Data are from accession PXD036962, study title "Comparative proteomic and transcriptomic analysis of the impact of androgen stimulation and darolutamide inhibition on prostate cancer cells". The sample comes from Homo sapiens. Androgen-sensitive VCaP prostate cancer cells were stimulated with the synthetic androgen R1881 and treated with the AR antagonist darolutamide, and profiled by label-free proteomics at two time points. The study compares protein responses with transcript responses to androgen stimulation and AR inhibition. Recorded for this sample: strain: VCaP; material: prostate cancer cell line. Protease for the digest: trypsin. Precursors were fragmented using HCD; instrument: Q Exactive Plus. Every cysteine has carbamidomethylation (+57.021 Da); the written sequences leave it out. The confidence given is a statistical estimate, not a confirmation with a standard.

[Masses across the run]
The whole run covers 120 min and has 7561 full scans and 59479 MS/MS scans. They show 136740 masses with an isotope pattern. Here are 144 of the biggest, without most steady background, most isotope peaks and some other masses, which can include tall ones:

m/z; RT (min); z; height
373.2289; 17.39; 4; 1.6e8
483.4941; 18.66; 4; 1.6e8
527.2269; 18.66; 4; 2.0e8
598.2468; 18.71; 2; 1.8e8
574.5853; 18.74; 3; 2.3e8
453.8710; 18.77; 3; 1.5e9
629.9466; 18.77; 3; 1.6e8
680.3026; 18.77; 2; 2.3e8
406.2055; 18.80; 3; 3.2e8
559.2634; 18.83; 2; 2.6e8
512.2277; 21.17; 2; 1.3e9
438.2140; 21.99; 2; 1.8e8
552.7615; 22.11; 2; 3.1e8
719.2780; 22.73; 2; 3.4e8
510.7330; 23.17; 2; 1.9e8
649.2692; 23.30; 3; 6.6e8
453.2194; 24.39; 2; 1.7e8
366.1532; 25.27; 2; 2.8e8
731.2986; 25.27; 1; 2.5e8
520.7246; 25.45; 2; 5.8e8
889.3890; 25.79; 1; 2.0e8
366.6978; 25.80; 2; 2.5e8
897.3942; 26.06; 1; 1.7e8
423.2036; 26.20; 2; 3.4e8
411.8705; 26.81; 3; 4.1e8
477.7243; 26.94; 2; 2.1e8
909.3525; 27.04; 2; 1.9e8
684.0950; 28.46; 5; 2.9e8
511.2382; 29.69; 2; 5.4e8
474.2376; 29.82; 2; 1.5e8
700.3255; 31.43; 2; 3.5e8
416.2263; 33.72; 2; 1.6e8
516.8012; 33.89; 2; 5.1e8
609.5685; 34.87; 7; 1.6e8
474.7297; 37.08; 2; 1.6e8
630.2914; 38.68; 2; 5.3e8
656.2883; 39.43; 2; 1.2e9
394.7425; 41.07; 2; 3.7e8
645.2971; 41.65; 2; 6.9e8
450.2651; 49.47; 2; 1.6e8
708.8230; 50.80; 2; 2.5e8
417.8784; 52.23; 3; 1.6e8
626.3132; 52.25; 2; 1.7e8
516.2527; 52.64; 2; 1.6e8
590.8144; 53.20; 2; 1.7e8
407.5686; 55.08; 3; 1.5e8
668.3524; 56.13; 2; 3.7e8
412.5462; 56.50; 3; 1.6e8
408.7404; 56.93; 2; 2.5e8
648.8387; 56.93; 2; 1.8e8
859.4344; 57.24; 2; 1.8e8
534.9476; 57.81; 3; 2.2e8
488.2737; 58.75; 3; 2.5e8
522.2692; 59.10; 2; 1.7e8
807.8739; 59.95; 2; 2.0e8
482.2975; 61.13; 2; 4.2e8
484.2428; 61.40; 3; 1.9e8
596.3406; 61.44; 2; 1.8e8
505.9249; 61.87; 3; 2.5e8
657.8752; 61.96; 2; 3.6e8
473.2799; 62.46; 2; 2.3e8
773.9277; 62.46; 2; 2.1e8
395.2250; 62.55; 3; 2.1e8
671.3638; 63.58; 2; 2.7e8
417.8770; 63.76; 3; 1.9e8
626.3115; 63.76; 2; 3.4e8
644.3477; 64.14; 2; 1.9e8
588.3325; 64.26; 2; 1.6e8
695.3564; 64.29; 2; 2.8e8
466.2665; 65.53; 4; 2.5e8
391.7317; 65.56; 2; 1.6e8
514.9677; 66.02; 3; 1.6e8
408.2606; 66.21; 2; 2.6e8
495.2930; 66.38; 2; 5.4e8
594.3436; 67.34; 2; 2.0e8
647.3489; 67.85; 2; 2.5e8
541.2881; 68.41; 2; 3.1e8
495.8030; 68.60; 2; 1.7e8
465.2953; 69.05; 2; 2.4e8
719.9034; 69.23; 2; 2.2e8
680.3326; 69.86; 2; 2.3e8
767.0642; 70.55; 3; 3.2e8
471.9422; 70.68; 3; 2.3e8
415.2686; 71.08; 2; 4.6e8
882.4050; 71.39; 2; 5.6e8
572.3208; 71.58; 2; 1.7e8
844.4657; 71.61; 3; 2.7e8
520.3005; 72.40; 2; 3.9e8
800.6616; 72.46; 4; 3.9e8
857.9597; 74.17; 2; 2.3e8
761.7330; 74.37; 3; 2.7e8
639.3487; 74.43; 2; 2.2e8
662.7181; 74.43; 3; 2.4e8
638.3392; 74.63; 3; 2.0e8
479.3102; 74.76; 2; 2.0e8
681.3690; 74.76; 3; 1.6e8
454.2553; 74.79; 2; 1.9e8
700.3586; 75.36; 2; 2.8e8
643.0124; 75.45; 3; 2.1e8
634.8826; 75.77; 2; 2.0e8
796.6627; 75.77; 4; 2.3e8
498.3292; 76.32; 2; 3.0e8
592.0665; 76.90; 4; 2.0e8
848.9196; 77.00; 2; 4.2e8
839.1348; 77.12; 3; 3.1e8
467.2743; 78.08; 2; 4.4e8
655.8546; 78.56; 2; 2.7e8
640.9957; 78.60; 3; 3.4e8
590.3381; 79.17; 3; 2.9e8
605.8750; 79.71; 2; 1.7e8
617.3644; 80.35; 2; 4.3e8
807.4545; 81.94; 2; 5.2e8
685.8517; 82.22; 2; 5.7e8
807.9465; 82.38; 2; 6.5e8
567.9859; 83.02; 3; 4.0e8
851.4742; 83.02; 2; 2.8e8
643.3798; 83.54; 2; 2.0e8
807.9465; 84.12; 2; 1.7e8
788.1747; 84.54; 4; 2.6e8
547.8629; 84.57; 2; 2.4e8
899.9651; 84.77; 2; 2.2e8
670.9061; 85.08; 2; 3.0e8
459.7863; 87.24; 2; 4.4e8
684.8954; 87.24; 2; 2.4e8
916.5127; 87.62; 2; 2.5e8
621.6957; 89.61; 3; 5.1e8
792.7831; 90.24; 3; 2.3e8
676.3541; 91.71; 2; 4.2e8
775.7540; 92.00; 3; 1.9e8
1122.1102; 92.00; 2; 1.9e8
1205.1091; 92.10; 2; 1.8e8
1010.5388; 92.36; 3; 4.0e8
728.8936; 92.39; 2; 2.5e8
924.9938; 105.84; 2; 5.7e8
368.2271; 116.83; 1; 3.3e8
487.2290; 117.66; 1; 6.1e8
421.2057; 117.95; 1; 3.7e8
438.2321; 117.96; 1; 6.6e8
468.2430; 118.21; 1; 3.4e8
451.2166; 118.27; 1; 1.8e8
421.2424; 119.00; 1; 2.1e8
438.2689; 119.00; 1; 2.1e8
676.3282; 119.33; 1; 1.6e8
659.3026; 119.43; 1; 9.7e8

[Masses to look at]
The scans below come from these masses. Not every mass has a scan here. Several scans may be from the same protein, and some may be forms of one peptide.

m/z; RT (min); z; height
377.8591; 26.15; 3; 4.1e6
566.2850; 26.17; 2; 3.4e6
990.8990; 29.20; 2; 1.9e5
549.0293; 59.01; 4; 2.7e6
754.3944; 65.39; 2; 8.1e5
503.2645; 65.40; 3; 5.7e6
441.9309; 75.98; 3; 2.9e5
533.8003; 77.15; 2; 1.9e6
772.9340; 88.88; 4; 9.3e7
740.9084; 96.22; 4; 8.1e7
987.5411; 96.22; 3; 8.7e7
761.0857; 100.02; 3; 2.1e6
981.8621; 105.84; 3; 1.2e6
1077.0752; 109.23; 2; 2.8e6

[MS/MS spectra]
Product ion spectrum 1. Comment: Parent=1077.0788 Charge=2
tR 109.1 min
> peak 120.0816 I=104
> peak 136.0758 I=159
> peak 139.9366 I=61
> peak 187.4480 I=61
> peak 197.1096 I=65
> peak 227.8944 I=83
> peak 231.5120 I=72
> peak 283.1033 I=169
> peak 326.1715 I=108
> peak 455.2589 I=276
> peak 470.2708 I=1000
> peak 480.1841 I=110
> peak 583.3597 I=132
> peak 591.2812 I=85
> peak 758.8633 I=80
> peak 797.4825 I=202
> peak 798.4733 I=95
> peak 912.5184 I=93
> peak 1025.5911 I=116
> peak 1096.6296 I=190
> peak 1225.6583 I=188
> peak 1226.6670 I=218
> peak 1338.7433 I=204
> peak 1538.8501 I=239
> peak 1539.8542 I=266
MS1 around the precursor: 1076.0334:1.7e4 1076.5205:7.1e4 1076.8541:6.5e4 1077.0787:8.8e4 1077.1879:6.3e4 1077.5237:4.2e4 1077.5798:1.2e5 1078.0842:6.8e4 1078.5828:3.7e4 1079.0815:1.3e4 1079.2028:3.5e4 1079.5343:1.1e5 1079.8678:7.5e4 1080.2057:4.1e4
Peak labels: 470.2708 = y4, 583.3597 = y5 +L, 797.4825 = y7 +TI, 912.5184 = y8 +D, 1025.5911 = y9 +L, 1096.6296 = y10 +A, 1225.6583 = y11 +E, 1338.7433 = y12 +L, 1538.8501 = y14 +SL, 283.1033 = b3-H2O, 1226.6670 = y11 iso1, 1539.8542 = y14 iso1
First choice: EGNASGVSLLEALDTILPPTR (90%)

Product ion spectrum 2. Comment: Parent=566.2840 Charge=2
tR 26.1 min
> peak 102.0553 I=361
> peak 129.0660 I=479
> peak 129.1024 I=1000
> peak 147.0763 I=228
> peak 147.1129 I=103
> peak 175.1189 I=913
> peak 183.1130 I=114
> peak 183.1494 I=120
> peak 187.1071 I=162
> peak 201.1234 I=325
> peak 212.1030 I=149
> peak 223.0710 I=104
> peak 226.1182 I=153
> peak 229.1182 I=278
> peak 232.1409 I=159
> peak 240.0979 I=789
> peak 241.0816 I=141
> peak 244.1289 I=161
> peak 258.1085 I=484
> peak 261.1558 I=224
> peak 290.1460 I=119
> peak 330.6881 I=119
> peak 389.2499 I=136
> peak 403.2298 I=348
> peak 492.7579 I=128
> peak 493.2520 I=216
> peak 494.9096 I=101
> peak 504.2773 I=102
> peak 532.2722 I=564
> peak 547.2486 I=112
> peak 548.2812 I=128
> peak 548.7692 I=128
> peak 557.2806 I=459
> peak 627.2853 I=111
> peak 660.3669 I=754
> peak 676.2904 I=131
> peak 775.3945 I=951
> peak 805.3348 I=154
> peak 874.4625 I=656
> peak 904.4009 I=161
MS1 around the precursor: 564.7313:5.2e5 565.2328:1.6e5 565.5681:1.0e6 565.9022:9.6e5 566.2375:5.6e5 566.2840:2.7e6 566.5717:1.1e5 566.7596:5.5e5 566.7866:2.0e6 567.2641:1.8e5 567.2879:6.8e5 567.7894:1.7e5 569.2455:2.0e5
Peak labels: 175.1189 = y1 +R, 290.1460 = y2 +D, 403.2298 = y3 +L, 532.2722 = y4 +E, 660.3669 = y5 +K, 330.6881 = y5^2+, 775.3945 = y6 +D, 874.4625 = y7 +V, 258.1085 = b2 +EQ, 492.7579 = y8-H2O^2+, 493.2520 = y8-NH3^2+, 240.0979 = b2-H2O, 241.0816 = b2-NH3, 102.0553 = a1, 557.2806 = precursor-H2O^2+, 201.1234 = int. LD-CO, 229.1182 = int. LD, 244.1289 = int. DK
First choice: EQVDKELDR (99%)

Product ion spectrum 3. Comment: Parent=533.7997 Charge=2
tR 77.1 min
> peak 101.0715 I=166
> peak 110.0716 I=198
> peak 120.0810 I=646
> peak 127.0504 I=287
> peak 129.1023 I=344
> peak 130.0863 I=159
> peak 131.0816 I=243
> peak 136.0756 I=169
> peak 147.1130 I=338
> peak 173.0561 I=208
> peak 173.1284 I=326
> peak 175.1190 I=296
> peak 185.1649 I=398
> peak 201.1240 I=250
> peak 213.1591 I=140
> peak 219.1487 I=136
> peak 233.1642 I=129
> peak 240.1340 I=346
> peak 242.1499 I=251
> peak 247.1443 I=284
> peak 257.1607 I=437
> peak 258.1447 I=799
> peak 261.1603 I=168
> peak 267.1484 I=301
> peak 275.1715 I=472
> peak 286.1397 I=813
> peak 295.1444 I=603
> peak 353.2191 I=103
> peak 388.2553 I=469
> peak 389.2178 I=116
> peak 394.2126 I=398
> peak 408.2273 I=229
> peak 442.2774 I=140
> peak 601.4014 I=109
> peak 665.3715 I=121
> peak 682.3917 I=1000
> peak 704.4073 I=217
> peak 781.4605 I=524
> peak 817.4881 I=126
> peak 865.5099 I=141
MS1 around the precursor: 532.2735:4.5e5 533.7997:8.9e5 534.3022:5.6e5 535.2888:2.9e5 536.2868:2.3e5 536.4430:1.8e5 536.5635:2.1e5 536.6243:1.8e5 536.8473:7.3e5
Peak labels: 147.1130 = y1 +K, 275.1715 = y2 +Q, 388.2553 = y3 +L, 682.3917 = y5 +FF, 781.4605 = y6 +V, 173.0561 = b2 +GD, 286.1397 = b3 +I, 129.1023 = y1-H2O, 130.0863 = y1-NH3, 257.1607 = y2-H2O, 665.3715 = y5-NH3, 258.1447 = a3, 185.1649 = int. IV-CO, 213.1591 = int. IV, 219.1487 = int. VF-CO, 233.1642 = int. FL-CO, 242.1499 = int. LQ, 247.1443 = int. VF, 261.1603 = int. FL, 267.1484 = int. FF-CO, 295.1444 = int. FF, 389.2178 = int. FLQ, 394.2126 = int. VFF, 408.2273 = int. FFL, 101.0715 = immonium Q, 120.0810 = immonium F
First choice: GDIVFFLQK (99%)

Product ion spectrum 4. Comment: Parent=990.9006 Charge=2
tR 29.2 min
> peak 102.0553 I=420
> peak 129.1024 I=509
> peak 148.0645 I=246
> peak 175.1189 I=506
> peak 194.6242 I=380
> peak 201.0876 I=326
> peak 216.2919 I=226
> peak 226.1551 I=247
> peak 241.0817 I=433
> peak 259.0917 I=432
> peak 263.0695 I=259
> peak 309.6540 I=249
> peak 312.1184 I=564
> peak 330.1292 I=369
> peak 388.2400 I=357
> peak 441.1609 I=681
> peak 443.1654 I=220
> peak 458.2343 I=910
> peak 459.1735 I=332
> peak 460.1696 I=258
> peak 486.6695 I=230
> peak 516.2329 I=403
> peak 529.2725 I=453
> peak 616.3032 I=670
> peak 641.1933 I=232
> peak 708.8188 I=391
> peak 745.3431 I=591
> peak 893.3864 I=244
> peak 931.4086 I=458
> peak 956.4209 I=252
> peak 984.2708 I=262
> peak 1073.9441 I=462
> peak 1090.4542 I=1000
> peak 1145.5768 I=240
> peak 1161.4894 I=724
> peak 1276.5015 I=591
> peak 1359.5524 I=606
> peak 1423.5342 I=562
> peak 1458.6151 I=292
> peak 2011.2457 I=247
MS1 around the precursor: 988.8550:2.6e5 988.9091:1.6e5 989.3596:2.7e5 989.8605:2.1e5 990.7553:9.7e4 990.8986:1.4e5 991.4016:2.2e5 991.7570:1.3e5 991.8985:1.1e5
Peak labels: 175.1189 = y1 +R, 458.2343 = y4 +GPE, 529.2725 = y5 +A, 616.3032 = y6 +S, 745.3431 = y7 +E, 1090.4542 = y10 +GCQ, 1161.4894 = y11 +A, 1276.5015 = y12 +D, 1423.5342 = y13 +M(+15.99), 201.0876 = b2 +EA, 330.1292 = b3 +E, 459.1735 = b4 +E, 1359.5524 = y13-CH4SO, 1458.6151 = y14-CH4SO, 312.1184 = b3-H2O, 441.1609 = b4-H2O, 102.0553 = a1, 241.0817 = int. EE-H2O, 259.0917 = int. EE, 263.0695 = int. M(+15.99)D
First choice: EAEEVM(+15.99)DAGCQESAGPER (99%)

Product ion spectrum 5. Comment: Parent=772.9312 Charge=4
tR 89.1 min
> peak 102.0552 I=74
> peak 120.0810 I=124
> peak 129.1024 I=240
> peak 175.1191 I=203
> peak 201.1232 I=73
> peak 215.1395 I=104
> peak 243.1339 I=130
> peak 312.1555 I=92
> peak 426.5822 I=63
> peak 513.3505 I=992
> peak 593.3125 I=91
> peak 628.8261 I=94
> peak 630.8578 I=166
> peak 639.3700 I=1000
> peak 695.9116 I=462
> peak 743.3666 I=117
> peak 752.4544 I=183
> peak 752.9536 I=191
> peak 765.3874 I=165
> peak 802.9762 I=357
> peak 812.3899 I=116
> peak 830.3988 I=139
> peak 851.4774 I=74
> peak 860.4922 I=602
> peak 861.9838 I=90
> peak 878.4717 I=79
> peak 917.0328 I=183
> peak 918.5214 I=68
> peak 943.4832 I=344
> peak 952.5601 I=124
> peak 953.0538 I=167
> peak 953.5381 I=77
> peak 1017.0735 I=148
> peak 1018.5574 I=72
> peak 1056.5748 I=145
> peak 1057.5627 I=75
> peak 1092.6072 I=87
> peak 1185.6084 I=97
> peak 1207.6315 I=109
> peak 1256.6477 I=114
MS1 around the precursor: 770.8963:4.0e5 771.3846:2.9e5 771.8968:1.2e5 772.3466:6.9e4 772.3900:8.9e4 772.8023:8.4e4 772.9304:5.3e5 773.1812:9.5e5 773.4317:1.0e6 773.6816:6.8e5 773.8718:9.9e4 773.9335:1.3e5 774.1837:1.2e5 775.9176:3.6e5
Peak labels: 175.1191 = y1 +R, 513.3505 = y4 +KPL, 639.3700 = y11^2+, 426.5822 = y11^3+, 695.9116 = y12^2+ +L, 752.4544 = y13^2+ +I, 802.9762 = y14^2+ +T, 860.4922 = y15^2+ +D, 917.0328 = y16^2+ +L, 952.5601 = y17^2+ +A, 1017.0735 = y18^2+ +E, 743.3666 = b8, 830.3988 = b9 +S, 943.4832 = b10 +L, 1056.5748 = b11 +L, 1185.6084 = b12 +E, 593.3125 = b12^2+, 1256.6477 = b13 +A, 628.8261 = b13^2+, 630.8578 = y11-NH3^2+, 851.4774 = y15-H2O^2+, 812.3899 = b9-H2O, 201.1232 = int. SL, 215.1395 = int. TI, 243.1339 = int. LE, 102.0552 = immonium E, 752.9536 = y13^2+ iso1, 953.0538 = y17^2+ iso1
First choice: KEGNASGVSLLEALDTILPPTRPTDKPLR (90%)

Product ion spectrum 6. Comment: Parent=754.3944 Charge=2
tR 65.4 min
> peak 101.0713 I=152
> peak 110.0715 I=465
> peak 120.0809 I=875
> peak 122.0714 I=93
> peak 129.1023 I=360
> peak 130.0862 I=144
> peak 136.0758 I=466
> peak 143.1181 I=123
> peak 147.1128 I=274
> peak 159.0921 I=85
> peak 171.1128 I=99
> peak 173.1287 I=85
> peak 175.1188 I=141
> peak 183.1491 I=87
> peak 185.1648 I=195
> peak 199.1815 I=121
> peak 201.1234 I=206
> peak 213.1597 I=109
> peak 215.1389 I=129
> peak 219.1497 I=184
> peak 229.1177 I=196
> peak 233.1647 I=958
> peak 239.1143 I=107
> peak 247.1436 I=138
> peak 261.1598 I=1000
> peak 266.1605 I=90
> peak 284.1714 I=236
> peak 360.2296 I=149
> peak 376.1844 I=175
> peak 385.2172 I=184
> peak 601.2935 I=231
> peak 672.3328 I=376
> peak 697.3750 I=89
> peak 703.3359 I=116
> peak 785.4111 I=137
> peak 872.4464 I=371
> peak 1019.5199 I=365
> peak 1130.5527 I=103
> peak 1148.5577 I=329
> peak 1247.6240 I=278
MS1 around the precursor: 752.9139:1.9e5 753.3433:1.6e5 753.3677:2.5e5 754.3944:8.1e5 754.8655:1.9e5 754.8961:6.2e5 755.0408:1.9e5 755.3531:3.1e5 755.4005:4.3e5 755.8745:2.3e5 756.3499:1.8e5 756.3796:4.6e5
Peak labels: 147.1128 = y1 +K, 284.1714 = y2 +H, 385.2172 = y3 +T, 601.2935 = y5 +SE, 672.3328 = y6 +A, 785.4111 = y7 +I, 872.4464 = y8 +S, 1019.5199 = y9 +F, 1148.5577 = y10 +E, 1247.6240 = y11 +V, 261.1598 = b2 +IF, 360.2296 = b3 +V, 129.1023 = y1-H2O, 130.0862 = y1-NH3, 266.1605 = y2-H2O, 1130.5527 = y10-H2O, 233.1647 = a2, 173.1287 = int. SI-CO, 201.1234 = int. SI, 219.1497 = int. FV-CO, 229.1177 = int. VE, 239.1143 = int. TH, 247.1436 = int. FV, 376.1844 = int. FVE, 110.0715 = immonium H, 120.0809 = immonium F
First choice: IFVEFSIASETHK (99%)

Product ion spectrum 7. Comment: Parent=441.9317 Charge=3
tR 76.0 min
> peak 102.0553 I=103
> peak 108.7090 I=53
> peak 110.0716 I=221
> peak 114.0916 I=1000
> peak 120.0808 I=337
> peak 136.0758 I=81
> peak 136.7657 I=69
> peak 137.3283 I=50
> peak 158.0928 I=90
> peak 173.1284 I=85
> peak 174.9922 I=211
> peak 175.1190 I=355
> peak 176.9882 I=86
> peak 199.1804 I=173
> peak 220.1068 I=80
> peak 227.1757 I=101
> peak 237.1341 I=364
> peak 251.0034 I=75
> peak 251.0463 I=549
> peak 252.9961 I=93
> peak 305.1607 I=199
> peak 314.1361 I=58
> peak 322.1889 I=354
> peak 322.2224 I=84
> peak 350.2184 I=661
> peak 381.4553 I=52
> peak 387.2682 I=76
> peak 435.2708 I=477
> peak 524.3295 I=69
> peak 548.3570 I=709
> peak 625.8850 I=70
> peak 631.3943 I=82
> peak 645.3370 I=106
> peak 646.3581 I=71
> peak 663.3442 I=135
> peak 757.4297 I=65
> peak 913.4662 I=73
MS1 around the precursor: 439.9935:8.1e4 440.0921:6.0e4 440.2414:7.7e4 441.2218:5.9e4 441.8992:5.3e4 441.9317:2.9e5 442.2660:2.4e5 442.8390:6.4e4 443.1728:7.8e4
Peak labels: 175.1190 = y1 +R, 322.1889 = y2 +F, 435.2708 = y3 +I, 548.3570 = y4 +L, 237.1341 = b2 +VH, 350.2184 = b3 +I, 663.3442 = b6 +PES, 158.0928 = y1-NH3, 305.1607 = y2-NH3, 645.3370 = b6-H2O, 322.2224 = a3, 199.1804 = int. IL-CO, 227.1757 = int. IL, 314.1361 = int. PES, 102.0553 = immonium E, 110.0716 = immonium H, 120.0808 = immonium F
First choice: VHIPESILIFR (99%)

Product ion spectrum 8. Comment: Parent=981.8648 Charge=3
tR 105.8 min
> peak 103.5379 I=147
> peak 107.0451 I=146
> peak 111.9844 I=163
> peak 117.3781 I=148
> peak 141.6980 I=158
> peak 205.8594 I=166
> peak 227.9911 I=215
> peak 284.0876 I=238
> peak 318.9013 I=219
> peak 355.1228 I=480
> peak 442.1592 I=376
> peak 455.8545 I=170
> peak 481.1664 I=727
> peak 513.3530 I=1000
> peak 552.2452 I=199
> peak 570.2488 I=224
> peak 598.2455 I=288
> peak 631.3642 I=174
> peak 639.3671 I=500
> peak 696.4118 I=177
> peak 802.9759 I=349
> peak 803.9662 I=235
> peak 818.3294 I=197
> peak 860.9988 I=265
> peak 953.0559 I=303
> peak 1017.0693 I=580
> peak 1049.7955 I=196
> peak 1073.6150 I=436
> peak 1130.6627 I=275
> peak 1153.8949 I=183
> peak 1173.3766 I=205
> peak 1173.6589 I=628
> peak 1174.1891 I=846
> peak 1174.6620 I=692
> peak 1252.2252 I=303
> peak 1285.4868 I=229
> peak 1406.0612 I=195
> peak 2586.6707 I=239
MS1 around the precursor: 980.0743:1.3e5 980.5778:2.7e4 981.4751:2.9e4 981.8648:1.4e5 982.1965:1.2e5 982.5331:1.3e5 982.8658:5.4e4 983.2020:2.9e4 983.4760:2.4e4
Peak labels: 513.3530 = y4, 639.3671 = y11^2+, 802.9759 = y14^2+ +TIL, 1017.0693 = y18^2+, 1073.6150 = y19^2+ +L, 1173.6589 = y21^2+ +SL, 284.0876 = b3 +EGN(-17.03), 355.1228 = b4 +A, 442.1592 = b5 +S, 598.2455 = b7 +GV, 481.1664 = b6-H2O, 570.2488 = a7
First choice: EGN(-17.03)ASGVSLLEALDTILPPTRPTDKPLR (35%)

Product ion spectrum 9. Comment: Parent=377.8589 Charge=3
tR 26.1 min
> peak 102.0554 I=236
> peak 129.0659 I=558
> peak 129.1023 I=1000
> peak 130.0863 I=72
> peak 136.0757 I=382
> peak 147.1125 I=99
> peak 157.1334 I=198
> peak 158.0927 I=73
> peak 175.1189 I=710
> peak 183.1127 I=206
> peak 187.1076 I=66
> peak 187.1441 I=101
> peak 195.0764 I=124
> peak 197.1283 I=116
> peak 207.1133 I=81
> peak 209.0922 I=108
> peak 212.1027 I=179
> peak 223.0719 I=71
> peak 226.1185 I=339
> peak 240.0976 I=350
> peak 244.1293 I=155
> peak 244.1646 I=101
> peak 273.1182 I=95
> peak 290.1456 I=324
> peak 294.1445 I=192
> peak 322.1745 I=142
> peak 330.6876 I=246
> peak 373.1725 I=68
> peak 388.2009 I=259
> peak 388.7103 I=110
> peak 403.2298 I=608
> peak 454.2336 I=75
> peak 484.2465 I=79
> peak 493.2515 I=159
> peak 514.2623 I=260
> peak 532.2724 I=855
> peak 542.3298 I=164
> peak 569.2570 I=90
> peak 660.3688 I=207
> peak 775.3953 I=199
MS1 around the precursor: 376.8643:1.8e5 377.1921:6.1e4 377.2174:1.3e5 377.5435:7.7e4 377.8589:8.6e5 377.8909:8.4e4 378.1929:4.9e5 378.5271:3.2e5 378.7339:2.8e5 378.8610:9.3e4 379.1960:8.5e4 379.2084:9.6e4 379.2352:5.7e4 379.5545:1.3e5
The same neutral mass as scan 2, at another charge and at about the same time. The peaks in common include that scan's y1, y2, y3, y4, y5, y5^2+ and y6.
Peak labels: 175.1189 = y1 +R, 290.1456 = y2 +D, 403.2298 = y3 +L, 532.2724 = y4 +E, 660.3688 = y5 +K, 330.6876 = y5^2+, 775.3953 = y6 +D, 388.2009 = y6^2+, 158.0927 = y1-NH3, 273.1182 = y2-NH3, 514.2623 = y4-H2O, 322.1745 = y5-NH3^2+, 493.2515 = y8-NH3^2+, 240.0976 = b2-H2O, 102.0554 = a1, 244.1293 = int. DK, 373.1725 = int. DKE
First choice: EQVDKELDR (99%)

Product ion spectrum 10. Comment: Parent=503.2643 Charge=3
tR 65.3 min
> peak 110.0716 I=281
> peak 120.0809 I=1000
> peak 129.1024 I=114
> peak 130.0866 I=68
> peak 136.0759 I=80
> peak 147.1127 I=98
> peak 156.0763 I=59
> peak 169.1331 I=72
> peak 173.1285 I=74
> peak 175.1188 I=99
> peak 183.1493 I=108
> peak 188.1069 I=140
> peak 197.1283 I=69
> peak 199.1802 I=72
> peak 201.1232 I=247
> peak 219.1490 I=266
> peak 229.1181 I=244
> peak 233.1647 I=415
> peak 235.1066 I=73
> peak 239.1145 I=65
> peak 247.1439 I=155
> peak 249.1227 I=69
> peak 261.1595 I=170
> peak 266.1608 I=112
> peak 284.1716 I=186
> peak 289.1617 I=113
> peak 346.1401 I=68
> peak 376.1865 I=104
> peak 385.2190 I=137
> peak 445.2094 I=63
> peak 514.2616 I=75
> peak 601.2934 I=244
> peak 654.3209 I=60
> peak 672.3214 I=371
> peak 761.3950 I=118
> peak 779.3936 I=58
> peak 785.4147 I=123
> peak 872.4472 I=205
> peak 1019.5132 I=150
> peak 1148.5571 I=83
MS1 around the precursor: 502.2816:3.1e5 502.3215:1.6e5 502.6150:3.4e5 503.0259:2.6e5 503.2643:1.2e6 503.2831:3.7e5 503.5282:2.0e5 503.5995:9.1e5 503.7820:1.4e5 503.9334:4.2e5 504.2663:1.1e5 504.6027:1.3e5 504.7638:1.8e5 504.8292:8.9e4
Same neutral mass as scan 6, in a different charge state and at about the same time. Shared peaks include that scan's y1, y2, y3, y5, y7, y8, y9 and y10.
Peak labels: 147.1127 = y1 +K, 284.1716 = y2 +H, 385.2190 = y3 +T, 514.2616 = y4 +E, 601.2934 = y5 +S, 785.4147 = y7 +IA, 872.4472 = y8 +S, 1019.5132 = y9 +F, 1148.5571 = y10 +E, 261.1595 = b2 +IF, 129.1024 = y1-H2O, 130.0866 = y1-NH3, 266.1608 = y2-H2O, 249.1227 = y4-NH3^2+, 654.3209 = y6-H2O, 233.1647 = a2, 173.1285 = int. SI-CO, 201.1232 = int. SI, 219.1490 = int. FV-CO, 229.1181 = int. VE, 235.1066 = int. FS, 239.1145 = int. TH, 247.1439 = int. FV, 376.1865 = int. FVE, 110.0716 = immonium H, 120.0809 = immonium F
First choice: IFVEFSIASETHK (99%)

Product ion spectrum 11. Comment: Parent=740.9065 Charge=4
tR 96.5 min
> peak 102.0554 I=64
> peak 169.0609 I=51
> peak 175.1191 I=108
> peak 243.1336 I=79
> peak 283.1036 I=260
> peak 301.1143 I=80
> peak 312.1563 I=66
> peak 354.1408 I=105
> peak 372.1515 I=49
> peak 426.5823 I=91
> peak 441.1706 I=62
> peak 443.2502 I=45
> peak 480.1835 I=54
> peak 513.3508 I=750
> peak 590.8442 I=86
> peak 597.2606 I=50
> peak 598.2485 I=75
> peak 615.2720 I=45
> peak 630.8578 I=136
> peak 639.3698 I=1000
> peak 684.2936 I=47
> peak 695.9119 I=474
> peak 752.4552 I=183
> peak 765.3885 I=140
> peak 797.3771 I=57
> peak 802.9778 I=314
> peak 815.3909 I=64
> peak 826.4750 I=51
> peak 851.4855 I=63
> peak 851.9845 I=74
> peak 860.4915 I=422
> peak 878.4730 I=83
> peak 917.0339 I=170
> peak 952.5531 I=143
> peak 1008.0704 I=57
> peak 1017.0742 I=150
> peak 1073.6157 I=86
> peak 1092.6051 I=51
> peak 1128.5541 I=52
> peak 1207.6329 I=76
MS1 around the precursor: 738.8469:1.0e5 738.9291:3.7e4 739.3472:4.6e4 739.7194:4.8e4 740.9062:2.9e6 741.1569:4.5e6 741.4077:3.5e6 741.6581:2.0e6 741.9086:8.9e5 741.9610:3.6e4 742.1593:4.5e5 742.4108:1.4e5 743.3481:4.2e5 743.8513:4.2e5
Relative to scan 5, this peptide measures about 128.10 Da lighter. The peaks in common include that scan's y11^3+, y12^2+, y13^2+, y14^2+, y15^2+, y16^2+, y17^2+ and y18^2+. Shifted by that mass: that scan's b8 to 615.2720 (b7 here), b10 to 815.3909 (b9 here), b13 to 1128.5541 (b12 here).
Peak labels: 175.1191 = y1 +R, 513.3508 = y4 +KPL, 826.4750 = y7 +PTD, 590.8442 = y10^2+ +PTR, 639.3698 = y11^2+ +P, 426.5823 = y11^3+, 695.9119 = y12^2+ +L, 752.4552 = y13^2+ +I, 802.9778 = y14^2+ +T, 860.4915 = y15^2+ +D, 917.0339 = y16^2+ +L, 952.5531 = y17^2+ +A, 1017.0742 = y18^2+ +E, 1073.6157 = y19^2+ +L, 301.1143 = b3 +EGN, 372.1515 = b4 +A, 615.2720 = b7 +SGV, 815.3909 = b9 +SL, 1128.5541 = b12 +LEA, 630.8578 = y11-NH3^2+, 851.4855 = y15-H2O^2+, 851.9845 = y15-NH3^2+, 1008.0704 = y18-H2O^2+, 169.0609 = b2-H2O, 283.1036 = b3-H2O, 354.1408 = b4-H2O, 441.1706 = b5-H2O, 597.2606 = b7-H2O, 598.2485 = b7-NH3, 684.2936 = b8-H2O, 797.3771 = b9-H2O, 102.0554 = a1, 243.1336 = int. LE, 443.2502 = int. SLLE
First choice: EGNASGVSLLEALDTILPPTRPTDKPLR (99%)

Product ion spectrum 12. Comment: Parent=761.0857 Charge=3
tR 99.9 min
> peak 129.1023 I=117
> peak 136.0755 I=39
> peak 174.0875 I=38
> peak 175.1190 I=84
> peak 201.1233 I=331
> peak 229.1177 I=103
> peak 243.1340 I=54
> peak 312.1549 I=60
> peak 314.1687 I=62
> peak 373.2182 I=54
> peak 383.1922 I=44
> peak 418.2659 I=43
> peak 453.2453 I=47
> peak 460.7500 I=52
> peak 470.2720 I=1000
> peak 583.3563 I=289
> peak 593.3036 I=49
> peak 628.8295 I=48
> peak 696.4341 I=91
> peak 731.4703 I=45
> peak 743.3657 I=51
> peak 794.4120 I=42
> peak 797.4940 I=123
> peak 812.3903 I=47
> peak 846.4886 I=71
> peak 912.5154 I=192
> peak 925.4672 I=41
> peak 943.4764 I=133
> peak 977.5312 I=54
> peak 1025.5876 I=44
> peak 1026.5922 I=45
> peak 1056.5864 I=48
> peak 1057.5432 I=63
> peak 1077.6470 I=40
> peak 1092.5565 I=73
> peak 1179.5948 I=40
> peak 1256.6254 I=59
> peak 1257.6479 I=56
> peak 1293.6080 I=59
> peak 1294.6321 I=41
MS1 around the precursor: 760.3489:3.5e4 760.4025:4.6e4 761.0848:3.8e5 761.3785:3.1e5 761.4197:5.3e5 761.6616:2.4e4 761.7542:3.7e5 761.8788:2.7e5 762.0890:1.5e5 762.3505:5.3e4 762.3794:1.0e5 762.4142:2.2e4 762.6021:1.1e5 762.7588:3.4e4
Compared with scan 1, this peptide measures about 128.09 Da heavier. Shared peaks include scan 1's y4, y5, y7, y8 and y9.
Peak labels: 175.1190 = y1 +R, 373.2182 = y3 +PT, 470.2720 = y4 +P, 583.3563 = y5 +L, 696.4341 = y6 +I, 797.4940 = y7 +T, 912.5154 = y8 +D, 1025.5876 = y9 +L, 743.3657 = b8, 943.4764 = b10 +SL, 1056.5864 = b11 +L, 593.3036 = b12^2+ +E, 1256.6254 = b13 +A, 628.8295 = b13^2+, 453.2453 = y4-NH3, 812.3903 = b9-H2O, 925.4672 = b10-H2O, 201.1233 = int. SL, 229.1177 = int. LD, 243.1340 = int. LE, 314.1687 = int. LEA, 1026.5922 = y9 iso1
First choice: KEGNASGVSLLEALDTILPPTR (99%)

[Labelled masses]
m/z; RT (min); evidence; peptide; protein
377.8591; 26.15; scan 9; EQVDKELDR; PRUNE1
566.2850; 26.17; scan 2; EQVDKELDR; PRUNE1
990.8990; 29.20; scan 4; EAEEVM(+15.99)DAGCQESAGPER; POP1
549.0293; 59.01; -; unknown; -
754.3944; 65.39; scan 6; IFVEFSIASETHK; PUF60
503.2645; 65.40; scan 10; IFVEFSIASETHK; PUF60
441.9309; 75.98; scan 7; VHIPESILIFR; PRUNE1
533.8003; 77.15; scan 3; GDIVFFLQK; PRUNE1
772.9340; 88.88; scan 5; KEGNASGVSLLEALDTILPPTRPTDKPLR; EEF1A2
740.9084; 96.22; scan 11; EGNASGVSLLEALDTILPPTRPTDKPLR; EEF1A2
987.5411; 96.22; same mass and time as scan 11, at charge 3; EGNASGVSLLEALDTILPPTRPTDKPLR; EEF1A2
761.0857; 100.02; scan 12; KEGNASGVSLLEALDTILPPTR; EEF1A2
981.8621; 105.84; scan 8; EGN(-17.03)ASGVSLLEALDTILPPTRPTDKPLR (only a guess); EEF1A2, if the peptide is right
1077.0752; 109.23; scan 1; EGNASGVSLLEALDTILPPTR; EEF1A2

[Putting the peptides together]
- Scans 1, 5, 11 and 12: 4 peptides of Elongation factor 1-alpha 2 (EEF1A2, Q05639). These scans cover residues 219-247 of its 463 residues. Scan 8 may belong here too.
- Scans 2, 3, 7 and 9: 3 peptides of Exopolyphosphatase PRUNE1 (PRUNE1, Q86TP1). These scans cover residues 67-86 and 381-389 of its 453 residues.